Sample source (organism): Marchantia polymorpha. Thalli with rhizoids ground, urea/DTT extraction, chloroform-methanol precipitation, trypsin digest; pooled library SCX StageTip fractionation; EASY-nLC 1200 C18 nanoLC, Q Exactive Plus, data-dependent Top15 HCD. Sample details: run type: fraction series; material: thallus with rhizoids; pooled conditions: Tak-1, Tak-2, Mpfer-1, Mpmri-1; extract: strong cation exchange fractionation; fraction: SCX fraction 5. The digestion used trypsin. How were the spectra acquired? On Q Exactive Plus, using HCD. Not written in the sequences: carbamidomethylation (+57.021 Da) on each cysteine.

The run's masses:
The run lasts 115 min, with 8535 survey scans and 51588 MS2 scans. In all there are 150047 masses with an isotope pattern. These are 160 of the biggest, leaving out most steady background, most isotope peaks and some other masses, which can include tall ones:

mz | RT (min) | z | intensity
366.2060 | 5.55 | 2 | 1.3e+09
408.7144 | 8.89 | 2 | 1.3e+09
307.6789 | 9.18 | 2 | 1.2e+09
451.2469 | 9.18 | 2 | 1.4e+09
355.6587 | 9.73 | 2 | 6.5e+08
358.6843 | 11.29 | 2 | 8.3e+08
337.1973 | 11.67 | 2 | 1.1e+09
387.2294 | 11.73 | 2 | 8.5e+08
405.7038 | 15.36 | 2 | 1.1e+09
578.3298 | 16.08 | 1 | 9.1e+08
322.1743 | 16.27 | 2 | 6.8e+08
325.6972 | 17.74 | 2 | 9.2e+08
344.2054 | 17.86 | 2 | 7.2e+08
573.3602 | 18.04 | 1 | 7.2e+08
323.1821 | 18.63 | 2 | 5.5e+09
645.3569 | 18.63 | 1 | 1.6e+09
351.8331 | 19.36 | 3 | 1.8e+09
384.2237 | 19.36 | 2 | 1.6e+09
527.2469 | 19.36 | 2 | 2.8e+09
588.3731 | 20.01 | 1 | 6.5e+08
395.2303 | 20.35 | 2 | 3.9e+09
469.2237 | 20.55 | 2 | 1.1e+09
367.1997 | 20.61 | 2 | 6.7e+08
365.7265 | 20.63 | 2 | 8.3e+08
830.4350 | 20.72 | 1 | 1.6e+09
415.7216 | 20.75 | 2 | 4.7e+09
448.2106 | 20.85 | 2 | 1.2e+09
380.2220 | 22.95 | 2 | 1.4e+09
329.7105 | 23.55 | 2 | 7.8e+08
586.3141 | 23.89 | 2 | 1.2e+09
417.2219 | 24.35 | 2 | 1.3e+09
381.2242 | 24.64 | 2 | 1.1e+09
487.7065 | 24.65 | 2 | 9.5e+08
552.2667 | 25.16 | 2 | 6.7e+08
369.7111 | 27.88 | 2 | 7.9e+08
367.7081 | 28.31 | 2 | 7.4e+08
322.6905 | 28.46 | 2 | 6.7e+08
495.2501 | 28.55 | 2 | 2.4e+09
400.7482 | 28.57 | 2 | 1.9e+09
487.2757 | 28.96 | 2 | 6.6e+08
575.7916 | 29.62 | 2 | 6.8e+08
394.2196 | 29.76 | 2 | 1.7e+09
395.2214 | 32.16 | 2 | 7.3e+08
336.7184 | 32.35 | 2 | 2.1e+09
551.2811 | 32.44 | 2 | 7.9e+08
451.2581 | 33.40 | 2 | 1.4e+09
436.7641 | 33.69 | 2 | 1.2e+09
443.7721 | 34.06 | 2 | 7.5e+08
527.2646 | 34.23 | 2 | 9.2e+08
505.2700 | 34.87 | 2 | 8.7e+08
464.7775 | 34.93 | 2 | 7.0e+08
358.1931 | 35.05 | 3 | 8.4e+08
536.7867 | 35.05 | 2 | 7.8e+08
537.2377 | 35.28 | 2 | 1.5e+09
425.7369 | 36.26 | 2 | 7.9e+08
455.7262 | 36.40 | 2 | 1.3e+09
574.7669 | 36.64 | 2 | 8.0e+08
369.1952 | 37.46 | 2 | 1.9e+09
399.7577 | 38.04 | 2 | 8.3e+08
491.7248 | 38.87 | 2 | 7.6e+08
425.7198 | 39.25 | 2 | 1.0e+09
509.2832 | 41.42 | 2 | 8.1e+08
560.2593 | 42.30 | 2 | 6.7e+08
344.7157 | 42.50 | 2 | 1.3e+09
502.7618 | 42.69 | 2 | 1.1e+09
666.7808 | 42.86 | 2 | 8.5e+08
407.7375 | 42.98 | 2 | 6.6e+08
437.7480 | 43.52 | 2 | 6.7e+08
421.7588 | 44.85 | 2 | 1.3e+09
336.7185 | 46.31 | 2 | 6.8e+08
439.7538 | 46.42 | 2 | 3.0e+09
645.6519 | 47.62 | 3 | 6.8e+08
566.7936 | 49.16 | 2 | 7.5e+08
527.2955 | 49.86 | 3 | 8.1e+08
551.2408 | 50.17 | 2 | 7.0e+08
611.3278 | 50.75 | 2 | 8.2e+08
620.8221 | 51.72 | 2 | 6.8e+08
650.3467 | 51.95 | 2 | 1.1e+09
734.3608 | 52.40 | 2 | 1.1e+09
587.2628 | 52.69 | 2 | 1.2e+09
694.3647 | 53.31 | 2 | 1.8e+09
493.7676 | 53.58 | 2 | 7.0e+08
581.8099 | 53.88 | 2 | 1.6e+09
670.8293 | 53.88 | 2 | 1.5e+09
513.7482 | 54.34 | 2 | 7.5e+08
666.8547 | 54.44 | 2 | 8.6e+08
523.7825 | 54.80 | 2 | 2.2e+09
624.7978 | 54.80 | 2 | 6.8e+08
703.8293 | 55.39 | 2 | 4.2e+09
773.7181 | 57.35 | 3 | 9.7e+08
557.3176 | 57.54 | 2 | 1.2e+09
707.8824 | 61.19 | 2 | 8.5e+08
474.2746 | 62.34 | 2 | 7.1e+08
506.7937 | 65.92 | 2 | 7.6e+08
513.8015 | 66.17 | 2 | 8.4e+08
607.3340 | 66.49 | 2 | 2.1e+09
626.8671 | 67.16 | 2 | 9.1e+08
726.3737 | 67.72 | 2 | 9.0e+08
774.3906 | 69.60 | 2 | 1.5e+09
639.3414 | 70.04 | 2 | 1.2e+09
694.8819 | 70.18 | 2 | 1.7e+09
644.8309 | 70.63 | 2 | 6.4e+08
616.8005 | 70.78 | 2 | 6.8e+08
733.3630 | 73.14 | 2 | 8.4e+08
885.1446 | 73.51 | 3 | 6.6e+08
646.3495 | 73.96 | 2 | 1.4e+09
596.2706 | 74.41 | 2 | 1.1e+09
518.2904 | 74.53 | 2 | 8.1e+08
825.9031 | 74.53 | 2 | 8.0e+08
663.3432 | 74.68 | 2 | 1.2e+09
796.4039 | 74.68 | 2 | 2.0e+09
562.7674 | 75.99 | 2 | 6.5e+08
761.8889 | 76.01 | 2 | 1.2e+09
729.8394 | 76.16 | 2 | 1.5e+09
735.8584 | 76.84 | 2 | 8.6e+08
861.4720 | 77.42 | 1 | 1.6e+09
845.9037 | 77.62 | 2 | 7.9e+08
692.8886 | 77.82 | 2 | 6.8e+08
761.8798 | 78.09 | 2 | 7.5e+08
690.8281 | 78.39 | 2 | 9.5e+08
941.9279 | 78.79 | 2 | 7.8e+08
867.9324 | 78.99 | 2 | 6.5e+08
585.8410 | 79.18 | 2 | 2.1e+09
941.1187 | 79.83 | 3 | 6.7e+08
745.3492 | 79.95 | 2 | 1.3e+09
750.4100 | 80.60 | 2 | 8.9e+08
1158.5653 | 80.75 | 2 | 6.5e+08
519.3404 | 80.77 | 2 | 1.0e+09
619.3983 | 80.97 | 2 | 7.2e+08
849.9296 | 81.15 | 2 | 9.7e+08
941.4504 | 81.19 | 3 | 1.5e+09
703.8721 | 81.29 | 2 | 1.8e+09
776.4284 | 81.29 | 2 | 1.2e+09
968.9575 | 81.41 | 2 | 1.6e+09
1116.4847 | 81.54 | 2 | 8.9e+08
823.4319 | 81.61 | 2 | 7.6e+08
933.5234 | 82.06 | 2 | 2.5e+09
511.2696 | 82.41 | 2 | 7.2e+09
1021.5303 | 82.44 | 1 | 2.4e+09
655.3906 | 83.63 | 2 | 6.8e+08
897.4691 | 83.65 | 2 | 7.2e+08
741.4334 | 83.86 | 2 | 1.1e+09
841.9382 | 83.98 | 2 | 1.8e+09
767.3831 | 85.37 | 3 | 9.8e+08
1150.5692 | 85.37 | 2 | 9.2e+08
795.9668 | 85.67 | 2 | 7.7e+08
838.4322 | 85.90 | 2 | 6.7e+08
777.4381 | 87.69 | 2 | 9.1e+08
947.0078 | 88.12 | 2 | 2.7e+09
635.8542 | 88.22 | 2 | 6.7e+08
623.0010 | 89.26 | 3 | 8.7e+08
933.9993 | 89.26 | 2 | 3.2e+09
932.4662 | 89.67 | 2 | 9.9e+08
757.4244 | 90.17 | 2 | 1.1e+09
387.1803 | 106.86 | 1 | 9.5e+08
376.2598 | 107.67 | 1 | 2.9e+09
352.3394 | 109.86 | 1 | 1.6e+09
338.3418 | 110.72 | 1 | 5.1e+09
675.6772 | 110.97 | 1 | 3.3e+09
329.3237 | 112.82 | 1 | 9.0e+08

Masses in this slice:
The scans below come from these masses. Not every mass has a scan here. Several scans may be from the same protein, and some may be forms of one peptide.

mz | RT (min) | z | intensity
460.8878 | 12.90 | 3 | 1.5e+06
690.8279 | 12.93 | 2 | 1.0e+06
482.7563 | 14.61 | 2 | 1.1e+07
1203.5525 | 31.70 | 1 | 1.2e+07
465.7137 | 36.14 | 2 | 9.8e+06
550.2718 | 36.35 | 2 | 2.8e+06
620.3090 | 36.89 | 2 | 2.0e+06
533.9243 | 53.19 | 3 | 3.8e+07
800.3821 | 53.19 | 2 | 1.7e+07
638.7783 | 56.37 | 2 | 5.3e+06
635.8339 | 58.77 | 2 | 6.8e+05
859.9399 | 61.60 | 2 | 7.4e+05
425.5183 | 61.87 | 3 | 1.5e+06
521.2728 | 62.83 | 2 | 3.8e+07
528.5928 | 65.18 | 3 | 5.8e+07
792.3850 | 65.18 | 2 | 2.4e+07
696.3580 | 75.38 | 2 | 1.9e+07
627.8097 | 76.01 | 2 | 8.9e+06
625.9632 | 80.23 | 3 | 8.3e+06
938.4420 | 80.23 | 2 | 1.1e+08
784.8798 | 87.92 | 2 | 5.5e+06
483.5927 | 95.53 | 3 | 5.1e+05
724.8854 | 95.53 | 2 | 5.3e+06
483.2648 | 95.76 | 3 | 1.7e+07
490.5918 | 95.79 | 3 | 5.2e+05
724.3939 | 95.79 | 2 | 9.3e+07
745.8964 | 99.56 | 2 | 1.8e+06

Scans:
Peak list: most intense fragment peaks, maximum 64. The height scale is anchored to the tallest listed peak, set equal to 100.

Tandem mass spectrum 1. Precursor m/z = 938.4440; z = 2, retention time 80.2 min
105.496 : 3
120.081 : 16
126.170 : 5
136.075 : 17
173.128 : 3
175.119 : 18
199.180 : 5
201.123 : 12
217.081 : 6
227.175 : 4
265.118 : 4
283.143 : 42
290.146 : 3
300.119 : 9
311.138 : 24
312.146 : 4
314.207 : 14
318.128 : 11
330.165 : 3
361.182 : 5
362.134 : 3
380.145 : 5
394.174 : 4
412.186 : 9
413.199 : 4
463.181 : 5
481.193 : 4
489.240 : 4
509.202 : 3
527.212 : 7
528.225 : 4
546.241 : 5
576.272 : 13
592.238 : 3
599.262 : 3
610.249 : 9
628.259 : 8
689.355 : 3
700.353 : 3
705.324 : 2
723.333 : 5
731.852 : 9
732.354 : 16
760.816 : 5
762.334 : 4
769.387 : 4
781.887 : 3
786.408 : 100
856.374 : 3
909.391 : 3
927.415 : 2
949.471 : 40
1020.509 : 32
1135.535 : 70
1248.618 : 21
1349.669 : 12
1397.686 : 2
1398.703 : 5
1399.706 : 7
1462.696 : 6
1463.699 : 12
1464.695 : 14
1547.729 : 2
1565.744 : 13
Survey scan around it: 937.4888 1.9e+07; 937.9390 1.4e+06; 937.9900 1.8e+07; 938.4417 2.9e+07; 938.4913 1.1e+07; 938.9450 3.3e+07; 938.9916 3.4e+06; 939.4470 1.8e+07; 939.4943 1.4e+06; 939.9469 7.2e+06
Fragment annotation:
ion	m/z
y1 +R	175.119
y2 +D	290.146
y3 +A	361.182
y4 +Q	489.240
y5 +S	576.272
y6 +L	689.355
y7 +P	786.408
y8 +Y	949.471
y9 +A	1020.509
y10 +D	1135.535
y11 +I	1248.618
y12 +T	1349.669
y13 +D	1464.695
y14 +T	1565.744
b2 +FY	311.138
b3 +T	412.186
b4 +D	527.212
b5 +T	628.259
b7 +ID	856.374
b8 +A	927.415
y7-NH3	769.387
y14-H2O	1547.729
b3-H2O	394.174
b4-H2O	509.202
b5-H2O	610.249
b6-H2O	723.333
b8-H2O	909.391
a2	283.143
int(LS-CO)	173.128
int(LS)	201.123
int(TD)	217.081
int(YT)	265.118
int(TDT-H2O)	300.119
int(TDT)	318.128
int(DTI)	330.165
int(YTD-H2O)	362.134
int(YTD)	380.145
int(YTDT)	481.193
imm(F)	120.081
imm(Y)	136.075
Ranking:
- FYTDTIDAYPLSQADR	99%
Protein: Amidohydrolase-related domain-containing protein (Mp_7g01790, A0AAF6BV55)

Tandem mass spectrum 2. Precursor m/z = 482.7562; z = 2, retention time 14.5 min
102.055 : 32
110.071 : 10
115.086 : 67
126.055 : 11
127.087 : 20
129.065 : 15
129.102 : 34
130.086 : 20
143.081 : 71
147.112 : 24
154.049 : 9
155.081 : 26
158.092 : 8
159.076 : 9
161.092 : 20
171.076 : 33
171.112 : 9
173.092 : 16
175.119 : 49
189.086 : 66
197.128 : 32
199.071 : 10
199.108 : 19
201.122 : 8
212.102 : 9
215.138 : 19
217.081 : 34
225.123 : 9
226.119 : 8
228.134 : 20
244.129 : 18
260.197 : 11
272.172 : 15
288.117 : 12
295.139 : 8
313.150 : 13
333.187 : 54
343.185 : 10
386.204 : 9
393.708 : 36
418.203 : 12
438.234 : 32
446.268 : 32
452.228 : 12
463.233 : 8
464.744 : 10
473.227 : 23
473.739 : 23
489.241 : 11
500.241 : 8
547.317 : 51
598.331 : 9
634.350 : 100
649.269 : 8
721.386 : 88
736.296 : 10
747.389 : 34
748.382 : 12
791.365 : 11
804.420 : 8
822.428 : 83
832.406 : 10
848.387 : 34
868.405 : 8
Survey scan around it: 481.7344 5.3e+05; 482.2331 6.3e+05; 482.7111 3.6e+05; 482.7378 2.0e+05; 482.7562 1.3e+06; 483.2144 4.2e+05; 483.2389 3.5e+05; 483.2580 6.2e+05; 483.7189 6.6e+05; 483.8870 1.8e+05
Fragment annotation:
ion	m/z
y1 +R	175.119
y3 +GT	333.187
y4 +L	446.268
y5 +T	547.317
y6 +S	634.350
y7 +S	721.386
y8 +T	822.428
b2 +AA	143.081
b3 +T	244.129
y1-NH3	158.092
y8-H2O	804.420
y9-H2O++	438.234
b3-H2O	226.119
b4-H2O	313.150
a2	115.086
int(AT-H2O)	155.081
int(GT)	159.076
int(TS-CO)	161.092
int(TS-H2O)	171.076
int(LG)	171.112
int(AT)	173.092
int(TS)	189.086
int(TL-H2O)	197.128
int(TL)	215.138
Ranking:
- AATSSTLGTR	99%
Protein: COV1-like protein (Mp_7g00390, A0AAF6BUQ5)

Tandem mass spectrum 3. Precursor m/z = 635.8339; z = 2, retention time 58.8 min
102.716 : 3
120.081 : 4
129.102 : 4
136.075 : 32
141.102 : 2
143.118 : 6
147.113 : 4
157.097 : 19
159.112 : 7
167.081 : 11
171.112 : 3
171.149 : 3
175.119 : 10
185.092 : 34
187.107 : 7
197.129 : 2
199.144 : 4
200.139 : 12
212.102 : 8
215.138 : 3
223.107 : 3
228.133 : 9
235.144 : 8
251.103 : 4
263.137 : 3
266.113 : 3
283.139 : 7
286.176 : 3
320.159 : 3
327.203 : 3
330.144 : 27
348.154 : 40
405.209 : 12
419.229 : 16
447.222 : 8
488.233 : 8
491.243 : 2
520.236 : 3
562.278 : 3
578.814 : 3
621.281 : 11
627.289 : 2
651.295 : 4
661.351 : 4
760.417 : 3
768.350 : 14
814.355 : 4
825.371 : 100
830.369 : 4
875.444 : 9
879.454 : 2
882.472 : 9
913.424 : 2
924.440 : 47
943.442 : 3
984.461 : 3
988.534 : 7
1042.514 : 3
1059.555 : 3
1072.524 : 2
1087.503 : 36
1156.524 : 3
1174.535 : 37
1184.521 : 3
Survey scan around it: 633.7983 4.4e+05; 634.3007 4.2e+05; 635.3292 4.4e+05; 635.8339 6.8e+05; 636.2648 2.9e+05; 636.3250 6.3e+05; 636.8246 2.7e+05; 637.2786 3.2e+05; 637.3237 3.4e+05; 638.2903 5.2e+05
Fragment annotation:
ion	m/z
y1 +K	147.113
y5	491.243
y6 +A	562.278
y7 +V	661.351
y8 +V	760.417
y9 +D	875.444
y10 +L	988.534
y11 +A	1059.555
y12++ +P	578.814
b2 +NP	212.102
b3 +A	283.139
y1-H2O	129.102
b3-NH3	266.113
Ranking:
- NPALDVVASAGEK	90%
Protein: NAD-dependent epimerase/dehydratase domain-containing protein (AXG93_3822s1230, A0A176WJZ0)

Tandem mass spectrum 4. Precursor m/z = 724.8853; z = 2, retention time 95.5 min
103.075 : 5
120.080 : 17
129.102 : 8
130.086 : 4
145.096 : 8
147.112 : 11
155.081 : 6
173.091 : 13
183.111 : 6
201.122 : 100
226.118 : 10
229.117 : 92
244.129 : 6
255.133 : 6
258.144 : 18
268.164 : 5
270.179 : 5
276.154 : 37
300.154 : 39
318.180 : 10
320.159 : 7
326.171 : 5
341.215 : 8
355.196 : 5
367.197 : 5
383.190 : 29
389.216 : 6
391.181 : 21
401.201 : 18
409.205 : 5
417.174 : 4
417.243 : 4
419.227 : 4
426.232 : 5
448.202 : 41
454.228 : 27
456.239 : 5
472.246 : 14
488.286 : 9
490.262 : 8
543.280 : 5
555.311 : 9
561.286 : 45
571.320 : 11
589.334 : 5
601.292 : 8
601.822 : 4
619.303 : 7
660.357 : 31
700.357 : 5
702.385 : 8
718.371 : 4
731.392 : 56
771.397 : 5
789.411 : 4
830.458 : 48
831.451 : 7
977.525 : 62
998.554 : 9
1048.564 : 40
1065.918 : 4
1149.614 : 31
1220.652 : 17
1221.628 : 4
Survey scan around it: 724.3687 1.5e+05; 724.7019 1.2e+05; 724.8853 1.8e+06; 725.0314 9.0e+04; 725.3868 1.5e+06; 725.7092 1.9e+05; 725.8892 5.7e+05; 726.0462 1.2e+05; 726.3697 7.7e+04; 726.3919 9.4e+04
Fragment annotation:
ion	m/z
y1 +K	147.112
y2 +E	276.154
y3 +N(+0.98)	391.181
y4 +G	448.202
y5 +L	561.286
y6 +V	660.357
y7 +A	731.392
y8 +V	830.458
y9 +F	977.525
y10 +A	1048.564
y11 +T	1149.614
y12 +A	1220.652
b2 +DL	229.117
b3 +A	300.154
b4 +T	401.201
b6 +AF	619.303
b7 +V	718.371
b8 +A	789.411
y1-H2O	129.102
y1-NH3	130.086
y2-H2O	258.144
y5-H2O	543.280
y12-H2O++	601.822
b4-H2O	383.190
b5-H2O	454.228
b6-H2O	601.292
b7-H2O	700.357
b8-H2O	771.397
a2	201.122
int(AT-CO)	145.096
int(AT-H2O)	155.081
int(AT)	173.091
int(ATA-H2O)	226.118
int(ATA)	244.129
int(VAV)	270.179
int(AFV)	318.180
int(TAF)	320.159
int(AVLG)	341.215
int(AFVA)	389.216
int(TAFV)	419.227
imm(F)	120.080
Ranking:
- DLATAFVAVLGN(+0.98)EK	99%
Protein: NAD-dependent epimerase/dehydratase domain-containing protein (AXG93_3822s1230, A0A176WJZ0)

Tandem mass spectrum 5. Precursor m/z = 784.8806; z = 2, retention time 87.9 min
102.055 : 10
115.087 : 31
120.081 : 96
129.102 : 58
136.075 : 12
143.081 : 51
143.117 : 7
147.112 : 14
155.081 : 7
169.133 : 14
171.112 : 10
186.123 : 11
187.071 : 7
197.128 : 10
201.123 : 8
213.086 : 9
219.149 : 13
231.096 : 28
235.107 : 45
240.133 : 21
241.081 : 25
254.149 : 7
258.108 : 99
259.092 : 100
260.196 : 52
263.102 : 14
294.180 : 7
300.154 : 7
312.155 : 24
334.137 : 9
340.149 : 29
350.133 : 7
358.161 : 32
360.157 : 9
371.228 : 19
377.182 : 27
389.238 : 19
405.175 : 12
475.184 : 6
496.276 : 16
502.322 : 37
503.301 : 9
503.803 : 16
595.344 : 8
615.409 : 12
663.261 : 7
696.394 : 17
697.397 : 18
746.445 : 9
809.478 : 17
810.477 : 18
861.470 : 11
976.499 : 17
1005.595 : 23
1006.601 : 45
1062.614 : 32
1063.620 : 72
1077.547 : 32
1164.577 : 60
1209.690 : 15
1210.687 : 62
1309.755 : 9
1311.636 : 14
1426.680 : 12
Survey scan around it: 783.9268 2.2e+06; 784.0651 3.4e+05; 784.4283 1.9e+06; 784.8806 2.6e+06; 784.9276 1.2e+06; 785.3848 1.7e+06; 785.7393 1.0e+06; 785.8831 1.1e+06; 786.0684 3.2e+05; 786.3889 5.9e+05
Fragment annotation:
ion	m/z
y2 +KL	260.196
y3 +E	389.238
y4 +L	502.322
y5 +I	615.409
y6 +M	746.445
y7 +D	861.470
y8 +D	976.499
y9 +T	1077.547
y10 +S	1164.577
y11 +F	1311.636
y12 +D	1426.680
b2 +AA	143.081
b3 +D	258.108
b4 +F	405.175
y3-H2O	371.228
a2	115.087
a4	377.182
int(ADF)	334.137
int(DFS)	350.133
int(DMI)	360.157
int(DDMI)	475.184
imm(E)	102.055
imm(F)	120.081
Ranking:
- AADFSTDDMILEKL	99%
Protein: NAD-dependent epimerase/dehydratase domain-containing protein (AXG93_3822s1230, A0A176WJZ0)

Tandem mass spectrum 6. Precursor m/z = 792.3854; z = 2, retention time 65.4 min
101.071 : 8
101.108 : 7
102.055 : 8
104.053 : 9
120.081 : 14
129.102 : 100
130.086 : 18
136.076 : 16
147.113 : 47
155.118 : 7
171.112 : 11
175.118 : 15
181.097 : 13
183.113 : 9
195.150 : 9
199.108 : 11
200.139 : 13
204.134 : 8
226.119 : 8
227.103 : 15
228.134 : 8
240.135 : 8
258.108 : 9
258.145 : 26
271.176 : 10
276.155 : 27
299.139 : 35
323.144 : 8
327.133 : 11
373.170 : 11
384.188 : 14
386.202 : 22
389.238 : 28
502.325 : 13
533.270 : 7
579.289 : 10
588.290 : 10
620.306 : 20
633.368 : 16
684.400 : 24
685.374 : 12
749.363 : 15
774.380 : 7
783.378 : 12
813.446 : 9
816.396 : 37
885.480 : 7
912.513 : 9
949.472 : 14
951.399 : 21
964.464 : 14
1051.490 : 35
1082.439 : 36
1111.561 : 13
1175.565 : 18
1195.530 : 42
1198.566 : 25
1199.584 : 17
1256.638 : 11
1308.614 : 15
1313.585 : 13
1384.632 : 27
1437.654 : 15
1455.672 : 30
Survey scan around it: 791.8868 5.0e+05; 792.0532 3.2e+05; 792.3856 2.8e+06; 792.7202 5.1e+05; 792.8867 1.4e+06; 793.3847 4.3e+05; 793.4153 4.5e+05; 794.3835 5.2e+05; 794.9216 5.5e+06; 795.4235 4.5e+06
Fragment annotation:
ion	m/z
y1 +K	147.113
y2 +E	276.155
y3 +L	389.238
y4 +I	502.325
y5 +M	633.368
y8 +TDD	964.464
y9 +S	1051.490
y10 +F	1198.566
y11 +D	1313.585
y12 +A	1384.632
y13 +A	1455.672
b2 +KA	200.139
b3 +A	271.176
b4 +D	386.202
b5 +F	533.270
b6 +S	620.306
b9 +TDD	951.399
b10 +M	1082.439
b11 +I	1195.530
b12 +L	1308.614
b13 +E	1437.654
y1-H2O	129.102
y1-NH3	130.086
y2-H2O	258.145
b2-NH3	183.113
a1	101.108
p-H2O++	783.378
int(AAD)	258.108
imm(E)	102.055
imm(M)	104.053
imm(F)	120.081
Ranking:
- KAADFSTDDMILEK	99%
Protein: NAD-dependent epimerase/dehydratase domain-containing protein (AXG93_3822s1230, A0A176WJZ0)
Another precursor seems to contribute: GQHPAEPVPTANPETVEGM(+15.99)LQR (3+, m/z 792.05): y1 175.118, b3 323.144, y6 749.363, b8 816.396, y8 949.472, y10 1175.565, b12 1199.584

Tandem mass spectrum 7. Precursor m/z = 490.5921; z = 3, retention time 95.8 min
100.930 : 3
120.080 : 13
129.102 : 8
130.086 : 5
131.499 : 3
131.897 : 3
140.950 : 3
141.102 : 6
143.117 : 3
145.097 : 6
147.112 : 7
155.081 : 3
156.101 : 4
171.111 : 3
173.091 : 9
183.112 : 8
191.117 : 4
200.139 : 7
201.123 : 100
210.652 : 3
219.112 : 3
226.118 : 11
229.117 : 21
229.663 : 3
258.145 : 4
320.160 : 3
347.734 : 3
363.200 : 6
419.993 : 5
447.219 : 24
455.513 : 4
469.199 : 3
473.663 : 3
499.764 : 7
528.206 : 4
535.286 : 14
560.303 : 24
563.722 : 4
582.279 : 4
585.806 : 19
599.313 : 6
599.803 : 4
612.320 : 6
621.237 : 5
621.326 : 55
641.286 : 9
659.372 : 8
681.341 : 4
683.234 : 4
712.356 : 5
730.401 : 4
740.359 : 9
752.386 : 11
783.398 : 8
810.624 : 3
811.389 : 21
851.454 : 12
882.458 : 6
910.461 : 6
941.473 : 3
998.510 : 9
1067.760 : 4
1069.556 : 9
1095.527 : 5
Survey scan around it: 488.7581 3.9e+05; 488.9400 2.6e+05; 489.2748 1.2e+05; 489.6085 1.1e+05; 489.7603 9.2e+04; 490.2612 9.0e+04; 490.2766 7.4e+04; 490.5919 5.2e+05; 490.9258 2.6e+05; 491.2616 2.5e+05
Fragment annotation: no assignments
Ranking: no reliable match

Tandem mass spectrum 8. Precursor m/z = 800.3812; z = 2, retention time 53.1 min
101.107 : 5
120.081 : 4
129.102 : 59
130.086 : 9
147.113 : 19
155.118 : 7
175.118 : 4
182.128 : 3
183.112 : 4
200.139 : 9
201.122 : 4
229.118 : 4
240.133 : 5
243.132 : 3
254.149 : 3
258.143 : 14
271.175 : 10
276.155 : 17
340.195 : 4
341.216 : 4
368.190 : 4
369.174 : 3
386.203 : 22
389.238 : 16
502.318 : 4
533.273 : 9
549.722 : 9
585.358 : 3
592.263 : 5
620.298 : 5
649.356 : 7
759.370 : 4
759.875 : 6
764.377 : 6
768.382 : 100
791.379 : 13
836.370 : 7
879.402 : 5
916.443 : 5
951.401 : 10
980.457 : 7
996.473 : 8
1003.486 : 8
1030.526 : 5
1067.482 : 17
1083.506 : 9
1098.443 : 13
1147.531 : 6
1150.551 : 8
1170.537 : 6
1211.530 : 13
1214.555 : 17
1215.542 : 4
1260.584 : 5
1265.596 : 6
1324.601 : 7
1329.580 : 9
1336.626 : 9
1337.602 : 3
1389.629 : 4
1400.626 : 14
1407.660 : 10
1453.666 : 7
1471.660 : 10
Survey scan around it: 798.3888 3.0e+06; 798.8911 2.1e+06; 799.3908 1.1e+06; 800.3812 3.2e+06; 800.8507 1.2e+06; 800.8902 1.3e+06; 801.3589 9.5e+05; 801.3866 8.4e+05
Relative to scan 6, the neutral mass is about 15.99 Da heavier. Recurring here: scan 6's b4, b5, b6, b9, y1, y2, y3 and y4. Shifted by that mass: that scan's b10 to 1098.443, b11 to 1211.530, b12 to 1324.601, b13 to 1453.666, y5 to 649.356.
Fragment annotation:
ion	m/z
y1 +K	147.113
y2 +E	276.155
y3 +L	389.238
y4 +I	502.318
y5 +M(+15.99)	649.356
y6 +D	764.377
y7 +D	879.402
y8 +T	980.457
y9 +S	1067.482
y10 +F	1214.555
y11 +D	1329.580
y12 +A	1400.626
y13 +A	1471.660
b2 +KA	200.139
b3 +A	271.175
b4 +D	386.203
b5 +F	533.273
b6 +S	620.298
b8 +TD	836.370
b9 +D	951.401
b10 +M(+15.99)	1098.443
b10++	549.722
b11 +I	1211.530
b12 +L	1324.601
b13 +E	1453.666
y1-H2O	129.102
y1-NH3	130.086
y2-H2O	258.143
y5-CH4SO	585.358
y9-CH4SO	1003.486
y10-CH4SO	1150.551
y12-CH4SO	1336.626
y13-CH4SO	1407.660
b2-H2O	182.128
b2-NH3	183.112
b3-NH3	254.149
b4-H2O	368.190
b4-NH3	369.174
a1	101.107
p-CH4SO++	768.382
p-H2O++	791.379
int(LE)	243.132
imm(F)	120.081
Ranking:
- KAADFSTDDM(+15.99)ILEK	99%
Protein: NAD-dependent epimerase/dehydratase domain-containing protein (AXG93_3822s1230, A0A176WJZ0)

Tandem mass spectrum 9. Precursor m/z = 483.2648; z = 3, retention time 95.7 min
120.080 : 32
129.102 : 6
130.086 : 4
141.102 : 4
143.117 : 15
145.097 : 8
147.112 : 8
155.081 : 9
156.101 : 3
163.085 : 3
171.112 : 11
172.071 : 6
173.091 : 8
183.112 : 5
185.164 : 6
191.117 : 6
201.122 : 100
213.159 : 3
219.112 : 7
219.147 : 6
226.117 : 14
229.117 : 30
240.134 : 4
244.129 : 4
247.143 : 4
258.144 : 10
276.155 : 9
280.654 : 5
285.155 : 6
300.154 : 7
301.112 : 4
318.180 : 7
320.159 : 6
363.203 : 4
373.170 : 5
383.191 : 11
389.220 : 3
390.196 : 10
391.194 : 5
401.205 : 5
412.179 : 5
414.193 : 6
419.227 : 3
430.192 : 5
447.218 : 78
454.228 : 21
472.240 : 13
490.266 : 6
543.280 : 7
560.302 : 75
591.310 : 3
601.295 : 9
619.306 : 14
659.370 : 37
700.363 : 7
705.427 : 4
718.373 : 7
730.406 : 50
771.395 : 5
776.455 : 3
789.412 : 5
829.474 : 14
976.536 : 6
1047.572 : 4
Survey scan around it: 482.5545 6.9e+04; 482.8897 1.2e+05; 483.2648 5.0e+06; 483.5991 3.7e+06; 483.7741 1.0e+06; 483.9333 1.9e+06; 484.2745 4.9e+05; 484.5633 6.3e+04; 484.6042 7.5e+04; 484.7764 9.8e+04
Relative to scan 4, the neutral mass is about 0.98 Da lighter. Recurring here: scan 4's b2, b3, b4, b6, b7, b8, y1 and y2. Moved by the same mass: scan 4's y3 to 390.196, y4 to 447.218, y5 to 560.302, y6 to 659.370, y7 to 730.406.
Fragment annotation:
ion	m/z
y1 +K	147.112
y2 +E	276.155
y3 +N	390.196
y4 +G	447.218
y5 +L	560.302
y5++	280.654
y6 +V	659.370
y7 +A	730.406
y8 +V	829.474
y9 +F	976.536
y10 +A	1047.572
b2 +DL	229.117
b3 +A	300.154
b4 +T	401.205
b5 +A	472.240
b6 +F	619.306
b7 +V	718.373
b8 +A	789.412
y1-H2O	129.102
y1-NH3	130.086
y2-H2O	258.144
y3-NH3	373.170
y4-NH3	430.192
y5-NH3	543.280
b4-H2O	383.191
b5-H2O	454.228
b6-H2O	601.295
b7-H2O	700.363
b8-H2O	771.395
a2	201.122
a6	591.310
int(VA-CO)	143.117
int(AT-CO)	145.097
int(AT-H2O)	155.081
int(VA)	171.112
int(GN)	172.071
int(AT)	173.091
int(VL-CO)	185.164
int(AF-CO)	191.117
int(VL)	213.159
int(AF)	219.112
int(FV-CO)	219.147
int(ATA-H2O)	226.117
int(ATA)	244.129
int(FV)	247.143
int(LGN)	285.155
int(GNE)	301.112
int(AFV)	318.180
int(TAF)	320.159
int(ATAF)	391.194
int(LGNE)	414.193
int(TAFV)	419.227
imm(F)	120.080
Ranking:
- DLATAFVAVLGNEK	99%
Protein: NAD-dependent epimerase/dehydratase domain-containing protein (AXG93_3822s1230, A0A176WJZ0)

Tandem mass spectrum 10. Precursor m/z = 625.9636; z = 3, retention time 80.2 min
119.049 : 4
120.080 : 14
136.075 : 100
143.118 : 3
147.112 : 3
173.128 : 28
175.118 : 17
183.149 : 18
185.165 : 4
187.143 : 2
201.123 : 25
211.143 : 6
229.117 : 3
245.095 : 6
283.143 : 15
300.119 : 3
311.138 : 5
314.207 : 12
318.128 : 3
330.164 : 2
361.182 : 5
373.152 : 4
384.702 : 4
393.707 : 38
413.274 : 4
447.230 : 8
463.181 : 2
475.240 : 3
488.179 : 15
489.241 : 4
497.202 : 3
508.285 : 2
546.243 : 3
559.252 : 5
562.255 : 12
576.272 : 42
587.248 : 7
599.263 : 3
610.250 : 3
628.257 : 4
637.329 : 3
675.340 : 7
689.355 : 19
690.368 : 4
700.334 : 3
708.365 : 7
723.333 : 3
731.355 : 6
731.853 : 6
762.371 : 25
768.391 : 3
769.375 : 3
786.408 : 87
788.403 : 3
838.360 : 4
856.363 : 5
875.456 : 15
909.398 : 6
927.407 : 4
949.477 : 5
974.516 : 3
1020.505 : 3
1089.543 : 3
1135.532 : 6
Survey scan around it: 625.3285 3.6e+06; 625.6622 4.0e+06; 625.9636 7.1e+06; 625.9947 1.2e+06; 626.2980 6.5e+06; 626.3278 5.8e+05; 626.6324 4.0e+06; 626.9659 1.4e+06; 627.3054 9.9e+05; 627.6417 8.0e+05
The same neutral mass as scan 1, at another charge and at about the same time. The peaks in common include that scan's y3, y4, y5, y6, y7, y8, y9 and y10.
Fragment annotation:
ion	m/z
y1 +R	175.118
y3 +AD	361.182
y4 +Q	489.241
y5 +S	576.272
y6 +L	689.355
y7 +P	786.408
y7++	393.707
y8 +Y	949.477
y8++	475.240
y9 +A	1020.505
y10 +D	1135.532
y12++ +TI	675.340
b2 +FY	311.138
b5 +TDT	628.257
b7 +ID	856.363
b8 +A	927.407
y7-H2O	768.391
y7-NH3	769.375
y7-H2O++	384.702
b5-H2O	610.250
b6-H2O	723.333
b7-H2O	838.360
b8-H2O	909.398
a2	283.143
int(LS-CO)	173.128
int(PL-CO)	183.149
int(LS)	201.123
int(PL)	211.143
int(ID)	229.117
int(TDT-H2O)	300.119
int(TDT)	318.128
int(DTI)	330.164
imm(F)	120.080
imm(Y)	136.075
Ranking:
- FYTDTIDAYPLSQADR	99%
Protein: Amidohydrolase-related domain-containing protein (Mp_7g01790, A0AAF6BV55)

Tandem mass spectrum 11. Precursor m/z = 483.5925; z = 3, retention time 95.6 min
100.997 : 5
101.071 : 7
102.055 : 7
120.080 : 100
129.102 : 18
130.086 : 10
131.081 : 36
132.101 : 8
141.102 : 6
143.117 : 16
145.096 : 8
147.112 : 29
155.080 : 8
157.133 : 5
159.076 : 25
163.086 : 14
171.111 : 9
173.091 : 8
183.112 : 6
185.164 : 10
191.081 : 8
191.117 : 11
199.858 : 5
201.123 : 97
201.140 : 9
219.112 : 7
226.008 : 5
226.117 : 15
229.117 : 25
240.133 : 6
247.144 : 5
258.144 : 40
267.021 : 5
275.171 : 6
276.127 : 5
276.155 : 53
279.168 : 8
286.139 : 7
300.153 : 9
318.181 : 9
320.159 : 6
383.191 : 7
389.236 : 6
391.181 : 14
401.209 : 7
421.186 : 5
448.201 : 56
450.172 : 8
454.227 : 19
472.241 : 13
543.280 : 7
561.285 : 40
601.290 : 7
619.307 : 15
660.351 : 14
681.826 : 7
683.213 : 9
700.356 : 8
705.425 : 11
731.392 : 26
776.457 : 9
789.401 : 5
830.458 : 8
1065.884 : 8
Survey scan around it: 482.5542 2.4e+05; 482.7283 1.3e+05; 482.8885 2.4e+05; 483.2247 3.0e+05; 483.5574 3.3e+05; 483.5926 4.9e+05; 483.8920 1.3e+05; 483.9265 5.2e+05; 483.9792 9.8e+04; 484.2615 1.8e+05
Same neutral mass as scan 4, at another charge and at about the same time. Recurring here: scan 4's y1, y2, y3, y4, y5, y6, y7 and y8.
Fragment annotation:
ion	m/z
y1 +K	147.112
y2 +E	276.155
y3 +N(+0.98)	391.181
y4 +G	448.201
y5 +L	561.285
y6 +V	660.351
y7 +A	731.392
y8 +V	830.458
b2 +DL	229.117
b3 +A	300.153
b5 +TA	472.241
b6 +F	619.307
b8 +VA	789.401
y1-H2O	129.102
y1-NH3	130.086
y2-H2O	258.144
y5-H2O	543.280
b4-H2O	383.191
b5-H2O	454.227
b6-H2O	601.290
b7-H2O	700.356
a2	201.123
int(VA-CO)	143.117
int(AT-CO)	145.096
int(AT-H2O)	155.080
int(VA)	171.111
int(AT)	173.091
int(AF-CO)	191.117
int(AF)	219.112
int(FV)	247.144
int(LGN(+0.98))	286.139
int(AFV)	318.181
int(TAF)	320.159
imm(E)	102.055
imm(F)	120.080
Ranking:
- DLATAFVAVLGN(+0.98)EK	99%
Protein: NAD-dependent epimerase/dehydratase domain-containing protein (AXG93_3822s1230, A0A176WJZ0)

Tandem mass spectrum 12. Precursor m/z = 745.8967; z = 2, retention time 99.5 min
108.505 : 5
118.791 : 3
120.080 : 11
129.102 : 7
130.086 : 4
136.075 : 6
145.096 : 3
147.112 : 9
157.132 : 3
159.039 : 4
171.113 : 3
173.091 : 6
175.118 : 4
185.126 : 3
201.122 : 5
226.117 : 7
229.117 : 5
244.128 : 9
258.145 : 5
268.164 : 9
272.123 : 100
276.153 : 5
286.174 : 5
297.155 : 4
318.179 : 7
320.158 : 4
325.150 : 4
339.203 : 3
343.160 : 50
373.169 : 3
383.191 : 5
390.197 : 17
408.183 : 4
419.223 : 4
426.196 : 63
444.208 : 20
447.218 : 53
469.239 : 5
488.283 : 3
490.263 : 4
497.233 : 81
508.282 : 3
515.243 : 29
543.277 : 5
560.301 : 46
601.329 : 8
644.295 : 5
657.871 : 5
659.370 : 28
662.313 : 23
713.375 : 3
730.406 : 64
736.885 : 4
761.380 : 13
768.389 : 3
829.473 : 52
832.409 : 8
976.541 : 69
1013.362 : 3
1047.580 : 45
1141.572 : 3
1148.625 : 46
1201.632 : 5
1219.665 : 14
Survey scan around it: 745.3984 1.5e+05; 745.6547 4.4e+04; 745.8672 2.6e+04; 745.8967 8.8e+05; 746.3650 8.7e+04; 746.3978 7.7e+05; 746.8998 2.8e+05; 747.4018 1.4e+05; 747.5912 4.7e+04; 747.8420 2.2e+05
Relative to scan 9, this peptide measures about 43.01 Da heavier. Recurring here: that scan's y3, y4, y5, y6, y7, y8, y9 and y10. Shifted by that mass: that scan's b2 to 272.123, b3 to 343.160, b4 to 444.208, b5 to 515.243, b6 to 662.313.
Fragment annotation:
ion	m/z
y1 +K	147.112
y2 +E	276.153
y3 +N	390.197
y4 +G	447.218
y5 +L	560.301
y6 +V	659.370
y7 +A	730.406
y8 +V	829.473
y9 +F	976.541
y10 +A	1047.580
y11 +T	1148.625
y12 +A	1219.665
b1 +(+43.01)-D	159.039
b2 +L	272.123
b3 +A	343.160
b4 +T	444.208
b5 +A	515.243
b6 +F	662.313
b7 +V	761.380
b8 +A	832.409
y1-H2O	129.102
y1-NH3	130.086
y2-H2O	258.145
y3-NH3	373.169
y5-NH3	543.277
y7-NH3	713.375
y12-H2O++	601.329
y13-H2O++	657.871
b3-H2O	325.150
b4-H2O	426.196
b5-H2O	497.233
b6-H2O	644.295
a2	244.128
p-H2O++	736.885
int(AT-CO)	145.096
int(LA-CO)	157.132
int(VA)	171.113
int(AT)	173.091
int(LA)	185.126
int(LAT-H2O)	268.164
int(LAT)	286.174
int(AFV)	318.179
int(TAF)	320.158
imm(F)	120.080
Ranking:
- (+43.01)-DLATAFVAVLGNEK	90%
Protein: NAD-dependent epimerase/dehydratase domain-containing protein (AXG93_3822s1230, A0A176WJZ0)

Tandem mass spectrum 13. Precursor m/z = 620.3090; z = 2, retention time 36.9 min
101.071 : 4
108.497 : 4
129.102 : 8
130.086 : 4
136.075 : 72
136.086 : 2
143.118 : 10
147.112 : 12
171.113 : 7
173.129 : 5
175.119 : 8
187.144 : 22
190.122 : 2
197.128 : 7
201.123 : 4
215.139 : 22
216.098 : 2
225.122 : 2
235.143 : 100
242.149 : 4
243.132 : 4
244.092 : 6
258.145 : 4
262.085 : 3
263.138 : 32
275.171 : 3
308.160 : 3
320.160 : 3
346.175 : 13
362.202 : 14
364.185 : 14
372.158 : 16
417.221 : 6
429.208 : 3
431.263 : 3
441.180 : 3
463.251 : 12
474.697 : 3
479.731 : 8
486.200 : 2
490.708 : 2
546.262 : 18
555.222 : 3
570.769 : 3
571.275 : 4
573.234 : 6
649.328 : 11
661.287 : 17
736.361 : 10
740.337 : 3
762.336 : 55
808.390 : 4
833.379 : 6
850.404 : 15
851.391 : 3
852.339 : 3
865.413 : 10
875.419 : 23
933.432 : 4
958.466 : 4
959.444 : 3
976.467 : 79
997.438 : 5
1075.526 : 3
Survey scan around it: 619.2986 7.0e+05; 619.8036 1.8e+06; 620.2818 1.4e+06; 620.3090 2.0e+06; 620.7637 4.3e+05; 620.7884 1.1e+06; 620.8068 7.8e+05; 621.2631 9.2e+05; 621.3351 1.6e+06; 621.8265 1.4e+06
Fragment annotation: no assignments
Ranking: no peptide assigned
Some peaks fit a peptide that may have been co-isolated: ELM(+15.99)NSWTSQK (2+, m/z 620.29): y1 147.112, b2 243.132, y2 275.171, y3 362.202, y4 463.251, y5 649.328, y6 736.361, y7 850.404, y8 997.438

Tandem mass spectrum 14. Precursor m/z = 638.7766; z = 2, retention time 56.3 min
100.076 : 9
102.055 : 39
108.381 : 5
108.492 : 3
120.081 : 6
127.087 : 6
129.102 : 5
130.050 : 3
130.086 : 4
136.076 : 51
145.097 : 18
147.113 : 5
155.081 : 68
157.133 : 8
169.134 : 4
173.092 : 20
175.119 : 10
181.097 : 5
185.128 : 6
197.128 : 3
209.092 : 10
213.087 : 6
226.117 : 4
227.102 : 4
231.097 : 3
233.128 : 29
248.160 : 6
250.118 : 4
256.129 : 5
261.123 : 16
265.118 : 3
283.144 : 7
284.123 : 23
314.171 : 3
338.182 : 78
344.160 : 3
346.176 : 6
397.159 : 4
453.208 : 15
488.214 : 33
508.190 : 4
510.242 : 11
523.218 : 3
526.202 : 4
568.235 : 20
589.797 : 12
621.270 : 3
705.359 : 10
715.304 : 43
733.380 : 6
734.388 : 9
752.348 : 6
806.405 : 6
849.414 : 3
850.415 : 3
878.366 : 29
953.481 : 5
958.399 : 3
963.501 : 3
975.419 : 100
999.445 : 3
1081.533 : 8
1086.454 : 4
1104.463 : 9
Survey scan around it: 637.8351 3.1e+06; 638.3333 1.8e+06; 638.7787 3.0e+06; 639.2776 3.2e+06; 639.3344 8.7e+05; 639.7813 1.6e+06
Fragment annotation:
ion	m/z
y1 +R	175.119
y2 +Y	338.182
y3 +D	453.208
y4 +D	568.235
y5 +F	715.304
y6 +Y	878.366
y7 +P	975.419
y7++	488.214
y8 +E	1104.463
b2 +AT	173.092
y7-NH3	958.399
y8-H2O	1086.454
b2-H2O	155.081
b3-H2O	284.123
a2	145.097
int(EP-H2O)	209.092
int(TE-H2O)	213.087
int(EP)	227.102
int(TE)	231.097
int(PY-CO)	233.128
int(PY)	261.123
int(PYFD)	523.218
imm(E)	102.055
imm(F)	120.081
imm(Y)	136.076
Ranking:
- ATEPYFDDYR	99%
Protein: Methyltransferase domain-containing protein (AXG93_2817s1200, A0A176W4D4)

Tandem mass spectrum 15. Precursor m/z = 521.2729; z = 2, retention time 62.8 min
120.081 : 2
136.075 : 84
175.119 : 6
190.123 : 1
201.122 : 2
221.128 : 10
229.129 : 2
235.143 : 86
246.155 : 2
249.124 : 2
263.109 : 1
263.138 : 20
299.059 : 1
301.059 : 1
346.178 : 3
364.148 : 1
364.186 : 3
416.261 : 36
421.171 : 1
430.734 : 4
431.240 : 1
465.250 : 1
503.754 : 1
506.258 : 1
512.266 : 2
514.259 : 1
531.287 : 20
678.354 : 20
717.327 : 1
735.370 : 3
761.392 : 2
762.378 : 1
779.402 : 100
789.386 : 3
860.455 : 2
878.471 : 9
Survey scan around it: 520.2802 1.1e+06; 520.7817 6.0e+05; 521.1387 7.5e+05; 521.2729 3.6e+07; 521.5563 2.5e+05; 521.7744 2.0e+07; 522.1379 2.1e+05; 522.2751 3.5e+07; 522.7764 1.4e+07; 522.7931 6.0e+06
Fragment annotation:
ion	m/z
y1 +R	175.119
y2 +A	246.155
y4 +GI	416.261
y5 +D	531.287
y6 +F	678.354
y7 +T	779.402
y8 +V	878.471
b2 +YV	263.138
b3 +T	364.186
y2-NH3	229.129
y5-NH3	514.259
y7-H2O	761.392
y7-NH3	762.378
y8-H2O	860.455
y8-H2O++	430.734
b3-H2O	346.178
a2	235.143
p-H2O++	512.266
int(VT)	201.122
int(TF-CO)	221.128
int(TF)	249.124
int(TFD)	364.148
int(TFDG)	421.171
imm(F)	120.081
imm(Y)	136.075
Ranking:
- YVTFDGIAR	99%
Protein: NAD-dependent epimerase/dehydratase domain-containing protein (AXG93_3822s1230, A0A176WJZ0)

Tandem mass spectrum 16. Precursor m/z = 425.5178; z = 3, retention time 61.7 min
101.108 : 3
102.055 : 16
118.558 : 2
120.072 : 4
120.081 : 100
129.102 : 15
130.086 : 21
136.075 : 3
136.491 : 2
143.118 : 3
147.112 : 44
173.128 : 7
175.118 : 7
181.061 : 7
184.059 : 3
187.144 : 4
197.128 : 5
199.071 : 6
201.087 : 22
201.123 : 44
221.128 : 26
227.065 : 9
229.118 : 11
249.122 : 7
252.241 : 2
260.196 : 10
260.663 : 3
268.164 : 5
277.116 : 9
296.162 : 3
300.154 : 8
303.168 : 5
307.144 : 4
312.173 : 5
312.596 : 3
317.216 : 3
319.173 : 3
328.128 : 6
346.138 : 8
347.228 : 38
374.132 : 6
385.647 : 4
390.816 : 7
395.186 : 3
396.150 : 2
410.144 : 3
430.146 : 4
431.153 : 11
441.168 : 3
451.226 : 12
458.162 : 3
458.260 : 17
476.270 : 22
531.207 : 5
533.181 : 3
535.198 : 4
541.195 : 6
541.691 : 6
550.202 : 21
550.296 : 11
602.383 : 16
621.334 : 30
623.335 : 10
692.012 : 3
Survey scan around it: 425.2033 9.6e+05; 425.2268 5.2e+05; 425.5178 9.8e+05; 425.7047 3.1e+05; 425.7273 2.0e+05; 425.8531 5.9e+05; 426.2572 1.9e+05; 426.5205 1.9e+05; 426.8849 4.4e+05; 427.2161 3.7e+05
Fragment annotation: no assignments
Ranking: unidentified

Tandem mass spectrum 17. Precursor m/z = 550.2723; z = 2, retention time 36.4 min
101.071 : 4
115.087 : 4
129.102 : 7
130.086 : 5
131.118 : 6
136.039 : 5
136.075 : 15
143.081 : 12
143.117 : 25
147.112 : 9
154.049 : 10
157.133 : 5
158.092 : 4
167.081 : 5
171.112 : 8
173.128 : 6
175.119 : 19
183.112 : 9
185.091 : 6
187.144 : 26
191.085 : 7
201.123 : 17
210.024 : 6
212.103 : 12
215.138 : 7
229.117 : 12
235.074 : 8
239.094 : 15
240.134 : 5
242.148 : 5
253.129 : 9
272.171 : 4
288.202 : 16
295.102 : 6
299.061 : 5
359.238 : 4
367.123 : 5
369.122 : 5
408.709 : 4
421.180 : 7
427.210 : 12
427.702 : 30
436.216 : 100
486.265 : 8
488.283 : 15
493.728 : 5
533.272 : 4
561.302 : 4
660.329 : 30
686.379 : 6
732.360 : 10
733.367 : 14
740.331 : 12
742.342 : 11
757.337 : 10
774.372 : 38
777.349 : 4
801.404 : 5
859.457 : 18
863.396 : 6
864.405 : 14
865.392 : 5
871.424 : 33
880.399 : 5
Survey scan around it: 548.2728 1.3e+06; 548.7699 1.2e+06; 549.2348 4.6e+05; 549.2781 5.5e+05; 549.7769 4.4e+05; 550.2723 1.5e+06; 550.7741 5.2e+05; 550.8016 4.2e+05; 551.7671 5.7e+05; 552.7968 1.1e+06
Fragment annotation:
ion	m/z
y1 +R	175.119
y2 +L	288.202
y4 +AE	488.283
y6 +GD	660.329
y7 +N	774.372
y8 +P	871.424
y8++	436.216
y9++ +D	493.728
b2 +LD	229.117
y1-NH3	158.092
y8-H2O++	427.210
y8-NH3++	427.702
a2	201.123
int(PN)	212.103
Ranking:
- LDPNGDAELR	99%
Protein: Methyltransferase domain-containing protein (AXG93_2817s1200, A0A176W4D4)
Another precursor seems to contribute: SM(+15.99)MGNSDLAR (2+, m/z 549.24): b2 235.074, y3 359.238, y5 561.302, y7 732.360, y8 863.396

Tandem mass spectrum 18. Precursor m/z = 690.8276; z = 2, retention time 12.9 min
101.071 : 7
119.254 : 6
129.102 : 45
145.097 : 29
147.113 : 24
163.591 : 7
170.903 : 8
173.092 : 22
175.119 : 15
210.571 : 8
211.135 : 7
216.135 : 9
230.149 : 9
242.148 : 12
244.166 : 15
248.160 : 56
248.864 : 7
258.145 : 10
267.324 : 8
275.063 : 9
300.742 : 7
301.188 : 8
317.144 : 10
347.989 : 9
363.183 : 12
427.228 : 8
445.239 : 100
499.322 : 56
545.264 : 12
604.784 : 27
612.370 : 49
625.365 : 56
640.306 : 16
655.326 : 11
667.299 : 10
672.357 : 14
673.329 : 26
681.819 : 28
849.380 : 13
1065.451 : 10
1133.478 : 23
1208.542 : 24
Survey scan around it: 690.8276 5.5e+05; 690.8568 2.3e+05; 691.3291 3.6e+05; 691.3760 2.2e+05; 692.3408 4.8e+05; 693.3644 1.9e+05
Fragment annotation:
ion	m/z
y1 +K	147.113
y2 +T	248.160
y3 +D	363.183
y7	849.380
y11	1208.542
y11++	604.784
y12++ +A	640.306
b2 +TA	173.092
b4 +GS	317.144
b11	1133.478
y1-H2O	129.102
y2-H2O	230.149
a2	145.097
p-H2O++	681.819
Ranking:
- TAGSSKDEIEDTK	95%
Protein: Hikeshi-like N-terminal domain-containing protein (AXG93_3818s1230, A0A176VJL2)

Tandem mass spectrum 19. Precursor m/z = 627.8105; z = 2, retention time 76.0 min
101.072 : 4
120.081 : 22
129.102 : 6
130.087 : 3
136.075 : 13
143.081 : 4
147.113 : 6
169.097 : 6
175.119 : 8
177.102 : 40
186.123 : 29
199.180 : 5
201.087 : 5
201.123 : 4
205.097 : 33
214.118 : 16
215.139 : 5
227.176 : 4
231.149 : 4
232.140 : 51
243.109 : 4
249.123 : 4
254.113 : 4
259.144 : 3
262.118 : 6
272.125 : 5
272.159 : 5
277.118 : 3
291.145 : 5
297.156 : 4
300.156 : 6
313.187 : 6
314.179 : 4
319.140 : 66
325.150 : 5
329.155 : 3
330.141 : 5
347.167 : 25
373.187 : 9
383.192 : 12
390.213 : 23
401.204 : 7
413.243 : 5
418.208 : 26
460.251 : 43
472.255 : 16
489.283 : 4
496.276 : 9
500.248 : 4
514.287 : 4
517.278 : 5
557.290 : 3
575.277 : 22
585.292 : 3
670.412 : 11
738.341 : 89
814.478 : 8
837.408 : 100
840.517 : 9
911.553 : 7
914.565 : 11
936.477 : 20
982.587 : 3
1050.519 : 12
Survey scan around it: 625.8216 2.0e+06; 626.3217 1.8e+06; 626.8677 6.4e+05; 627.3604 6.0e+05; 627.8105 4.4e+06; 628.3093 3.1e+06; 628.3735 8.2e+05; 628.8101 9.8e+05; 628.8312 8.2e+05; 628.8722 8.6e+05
Fragment annotation:
ion	m/z
y1 +R	175.119
y2 +G	232.140
y3 +N(+0.98)	347.167
y4 +I	460.251
y5 +D	575.277
y6 +Y	738.341
y7 +V	837.408
y8 +V	936.477
y9 +N	1050.519
b2 +GF	205.097
b3 +N	319.140
b4 +V	418.208
b5 +V	517.278
y3-H2O	329.155
y3-NH3	330.141
b5-NH3	500.248
a2	177.102
a3	291.145
a4	390.213
a5	489.283
int(NV-CO)	186.123
int(NV)	214.118
int(FN)	262.118
int(NVV)	313.187
imm(F)	120.081
imm(Y)	136.075
Ranking:
- GFNVVYDIN(+0.98)GR	99%
Protein: NAD-dependent epimerase/dehydratase domain-containing protein (AXG93_3822s1230, A0A176WJZ0)

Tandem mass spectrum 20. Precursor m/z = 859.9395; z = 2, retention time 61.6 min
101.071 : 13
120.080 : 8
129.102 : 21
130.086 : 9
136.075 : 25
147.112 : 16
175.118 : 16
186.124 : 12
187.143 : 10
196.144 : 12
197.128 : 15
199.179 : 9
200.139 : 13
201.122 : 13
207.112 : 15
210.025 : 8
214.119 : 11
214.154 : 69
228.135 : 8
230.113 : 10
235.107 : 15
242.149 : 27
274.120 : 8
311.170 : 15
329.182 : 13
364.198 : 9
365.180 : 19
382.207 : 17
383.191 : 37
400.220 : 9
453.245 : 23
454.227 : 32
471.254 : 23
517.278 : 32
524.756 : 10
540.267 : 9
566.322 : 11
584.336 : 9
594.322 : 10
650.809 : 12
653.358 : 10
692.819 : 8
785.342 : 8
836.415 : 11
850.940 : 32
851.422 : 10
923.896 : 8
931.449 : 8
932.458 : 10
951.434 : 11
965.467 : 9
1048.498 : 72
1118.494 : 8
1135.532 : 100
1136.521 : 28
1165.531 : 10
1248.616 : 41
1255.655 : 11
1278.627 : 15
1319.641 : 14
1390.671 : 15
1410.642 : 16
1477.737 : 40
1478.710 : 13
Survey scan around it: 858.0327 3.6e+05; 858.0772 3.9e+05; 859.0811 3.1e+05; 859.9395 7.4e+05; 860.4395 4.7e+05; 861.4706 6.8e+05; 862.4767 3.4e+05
Fragment annotation:
ion	m/z
y1 +K	147.112
y5	594.322
y7 +QN	836.415
y8 +D	951.434
y9 +P	1048.498
y9++	524.756
y10 +S	1135.532
y11 +I	1248.616
y12 +A	1319.641
y13 +A	1390.671
y14 +S	1477.737
b2 +QI	242.149
b3 +S	329.182
b4 +A	400.220
b5 +A	471.254
b6 +I	584.336
y1-H2O	129.102
y1-NH3	130.086
y10-NH3	1118.494
b3-H2O	311.170
b4-H2O	382.207
b4-NH3	383.191
b5-H2O	453.245
b5-NH3	454.227
b6-H2O	566.322
b7-H2O	653.358
a1	101.071
a2	214.154
p-H2O++	850.940
p-NH3++	851.422
int(IS)	201.122
int(TQ)	230.113
imm(F)	120.080
Ranking:
- QISAAISPDQNTQAFK	99%
Protein: COV1-like protein (Mp_7g00390, A0AAF6BUQ5)

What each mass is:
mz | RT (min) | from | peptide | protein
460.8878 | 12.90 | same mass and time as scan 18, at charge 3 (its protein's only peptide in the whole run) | TAGSSKDEIEDTK | Hikeshi-like N-terminal domain-containing protein (A0A176VJL2) (rests on one peptide)
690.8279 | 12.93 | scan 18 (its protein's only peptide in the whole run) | TAGSSKDEIEDTK | Hikeshi-like N-terminal domain-containing protein (A0A176VJL2) (rests on one peptide)
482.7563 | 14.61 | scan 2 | AATSSTLGTR | COV1-like protein (A0AAF6BUQ5)
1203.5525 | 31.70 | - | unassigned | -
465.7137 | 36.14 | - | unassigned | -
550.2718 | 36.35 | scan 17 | LDPNGDAELR | Methyltransferase domain-containing protein (A0A176W4D4)
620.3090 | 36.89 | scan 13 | unassigned | -
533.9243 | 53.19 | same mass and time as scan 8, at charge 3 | KAADFSTDDM(+15.99)ILEK | NAD-dependent epimerase/dehydratase domain-containing protein (A0A176WJZ0)
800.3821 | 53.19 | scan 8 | KAADFSTDDM(+15.99)ILEK | NAD-dependent epimerase/dehydratase domain-containing protein (A0A176WJZ0)
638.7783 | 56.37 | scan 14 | ATEPYFDDYR | Methyltransferase domain-containing protein (A0A176W4D4)
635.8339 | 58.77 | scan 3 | NPALDVVASAGEK | NAD-dependent epimerase/dehydratase domain-containing protein (A0A176WJZ0)
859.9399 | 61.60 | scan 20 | QISAAISPDQNTQAFK | COV1-like protein (A0AAF6BUQ5)
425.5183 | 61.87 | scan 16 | unassigned | -
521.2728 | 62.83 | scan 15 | YVTFDGIAR | NAD-dependent epimerase/dehydratase domain-containing protein (A0A176WJZ0)
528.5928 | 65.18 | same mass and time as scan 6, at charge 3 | KAADFSTDDMILEK | NAD-dependent epimerase/dehydratase domain-containing protein (A0A176WJZ0)
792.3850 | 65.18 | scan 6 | KAADFSTDDMILEK | NAD-dependent epimerase/dehydratase domain-containing protein (A0A176WJZ0)
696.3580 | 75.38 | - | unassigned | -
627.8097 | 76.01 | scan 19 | GFNVVYDIN(+0.98)GR | NAD-dependent epimerase/dehydratase domain-containing protein (A0A176WJZ0)
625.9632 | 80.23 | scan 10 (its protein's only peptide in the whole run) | FYTDTIDAYPLSQADR | Amidohydrolase-related domain-containing protein (A0AAF6BV55) (rests on one peptide)
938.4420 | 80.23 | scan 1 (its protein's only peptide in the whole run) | FYTDTIDAYPLSQADR | Amidohydrolase-related domain-containing protein (A0AAF6BV55) (rests on one peptide)
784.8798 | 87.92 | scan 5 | AADFSTDDMILEKL | NAD-dependent epimerase/dehydratase domain-containing protein (A0A176WJZ0)
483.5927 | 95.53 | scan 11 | DLATAFVAVLGN(+0.98)EK | NAD-dependent epimerase/dehydratase domain-containing protein (A0A176WJZ0)
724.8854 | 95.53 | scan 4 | DLATAFVAVLGN(+0.98)EK | NAD-dependent epimerase/dehydratase domain-containing protein (A0A176WJZ0)
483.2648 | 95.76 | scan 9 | DLATAFVAVLGNEK | NAD-dependent epimerase/dehydratase domain-containing protein (A0A176WJZ0)
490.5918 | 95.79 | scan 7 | unassigned | -
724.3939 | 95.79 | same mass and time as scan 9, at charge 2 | DLATAFVAVLGNEK | NAD-dependent epimerase/dehydratase domain-containing protein (A0A176WJZ0)
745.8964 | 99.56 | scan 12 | (+43.01)-DLATAFVAVLGNEK | NAD-dependent epimerase/dehydratase domain-containing protein (A0A176WJZ0)

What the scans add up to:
- Scans 2 and 20: 2 peptides of COV1-like protein (Mp_7g00390, A0AAF6BUQ5). These scans cover residues 6-15 and 153-168 of its 272 residues.
- Scans 3, 4, 5, 6, 8, 9, 11, 12, 15 and 19: 6 peptides of NAD-dependent epimerase/dehydratase domain-containing protein (AXG93_3822s1230, A0A176WJZ0). These scans cover residues 79-91, 168-178, 290-303, 316-324 and 398-412 of its 420 residues.
- Scans 14 and 17: 2 peptides of Methyltransferase domain-containing protein (AXG93_2817s1200, A0A176W4D4). These scans cover residues 177-186 and 331-340 of its 373 residues.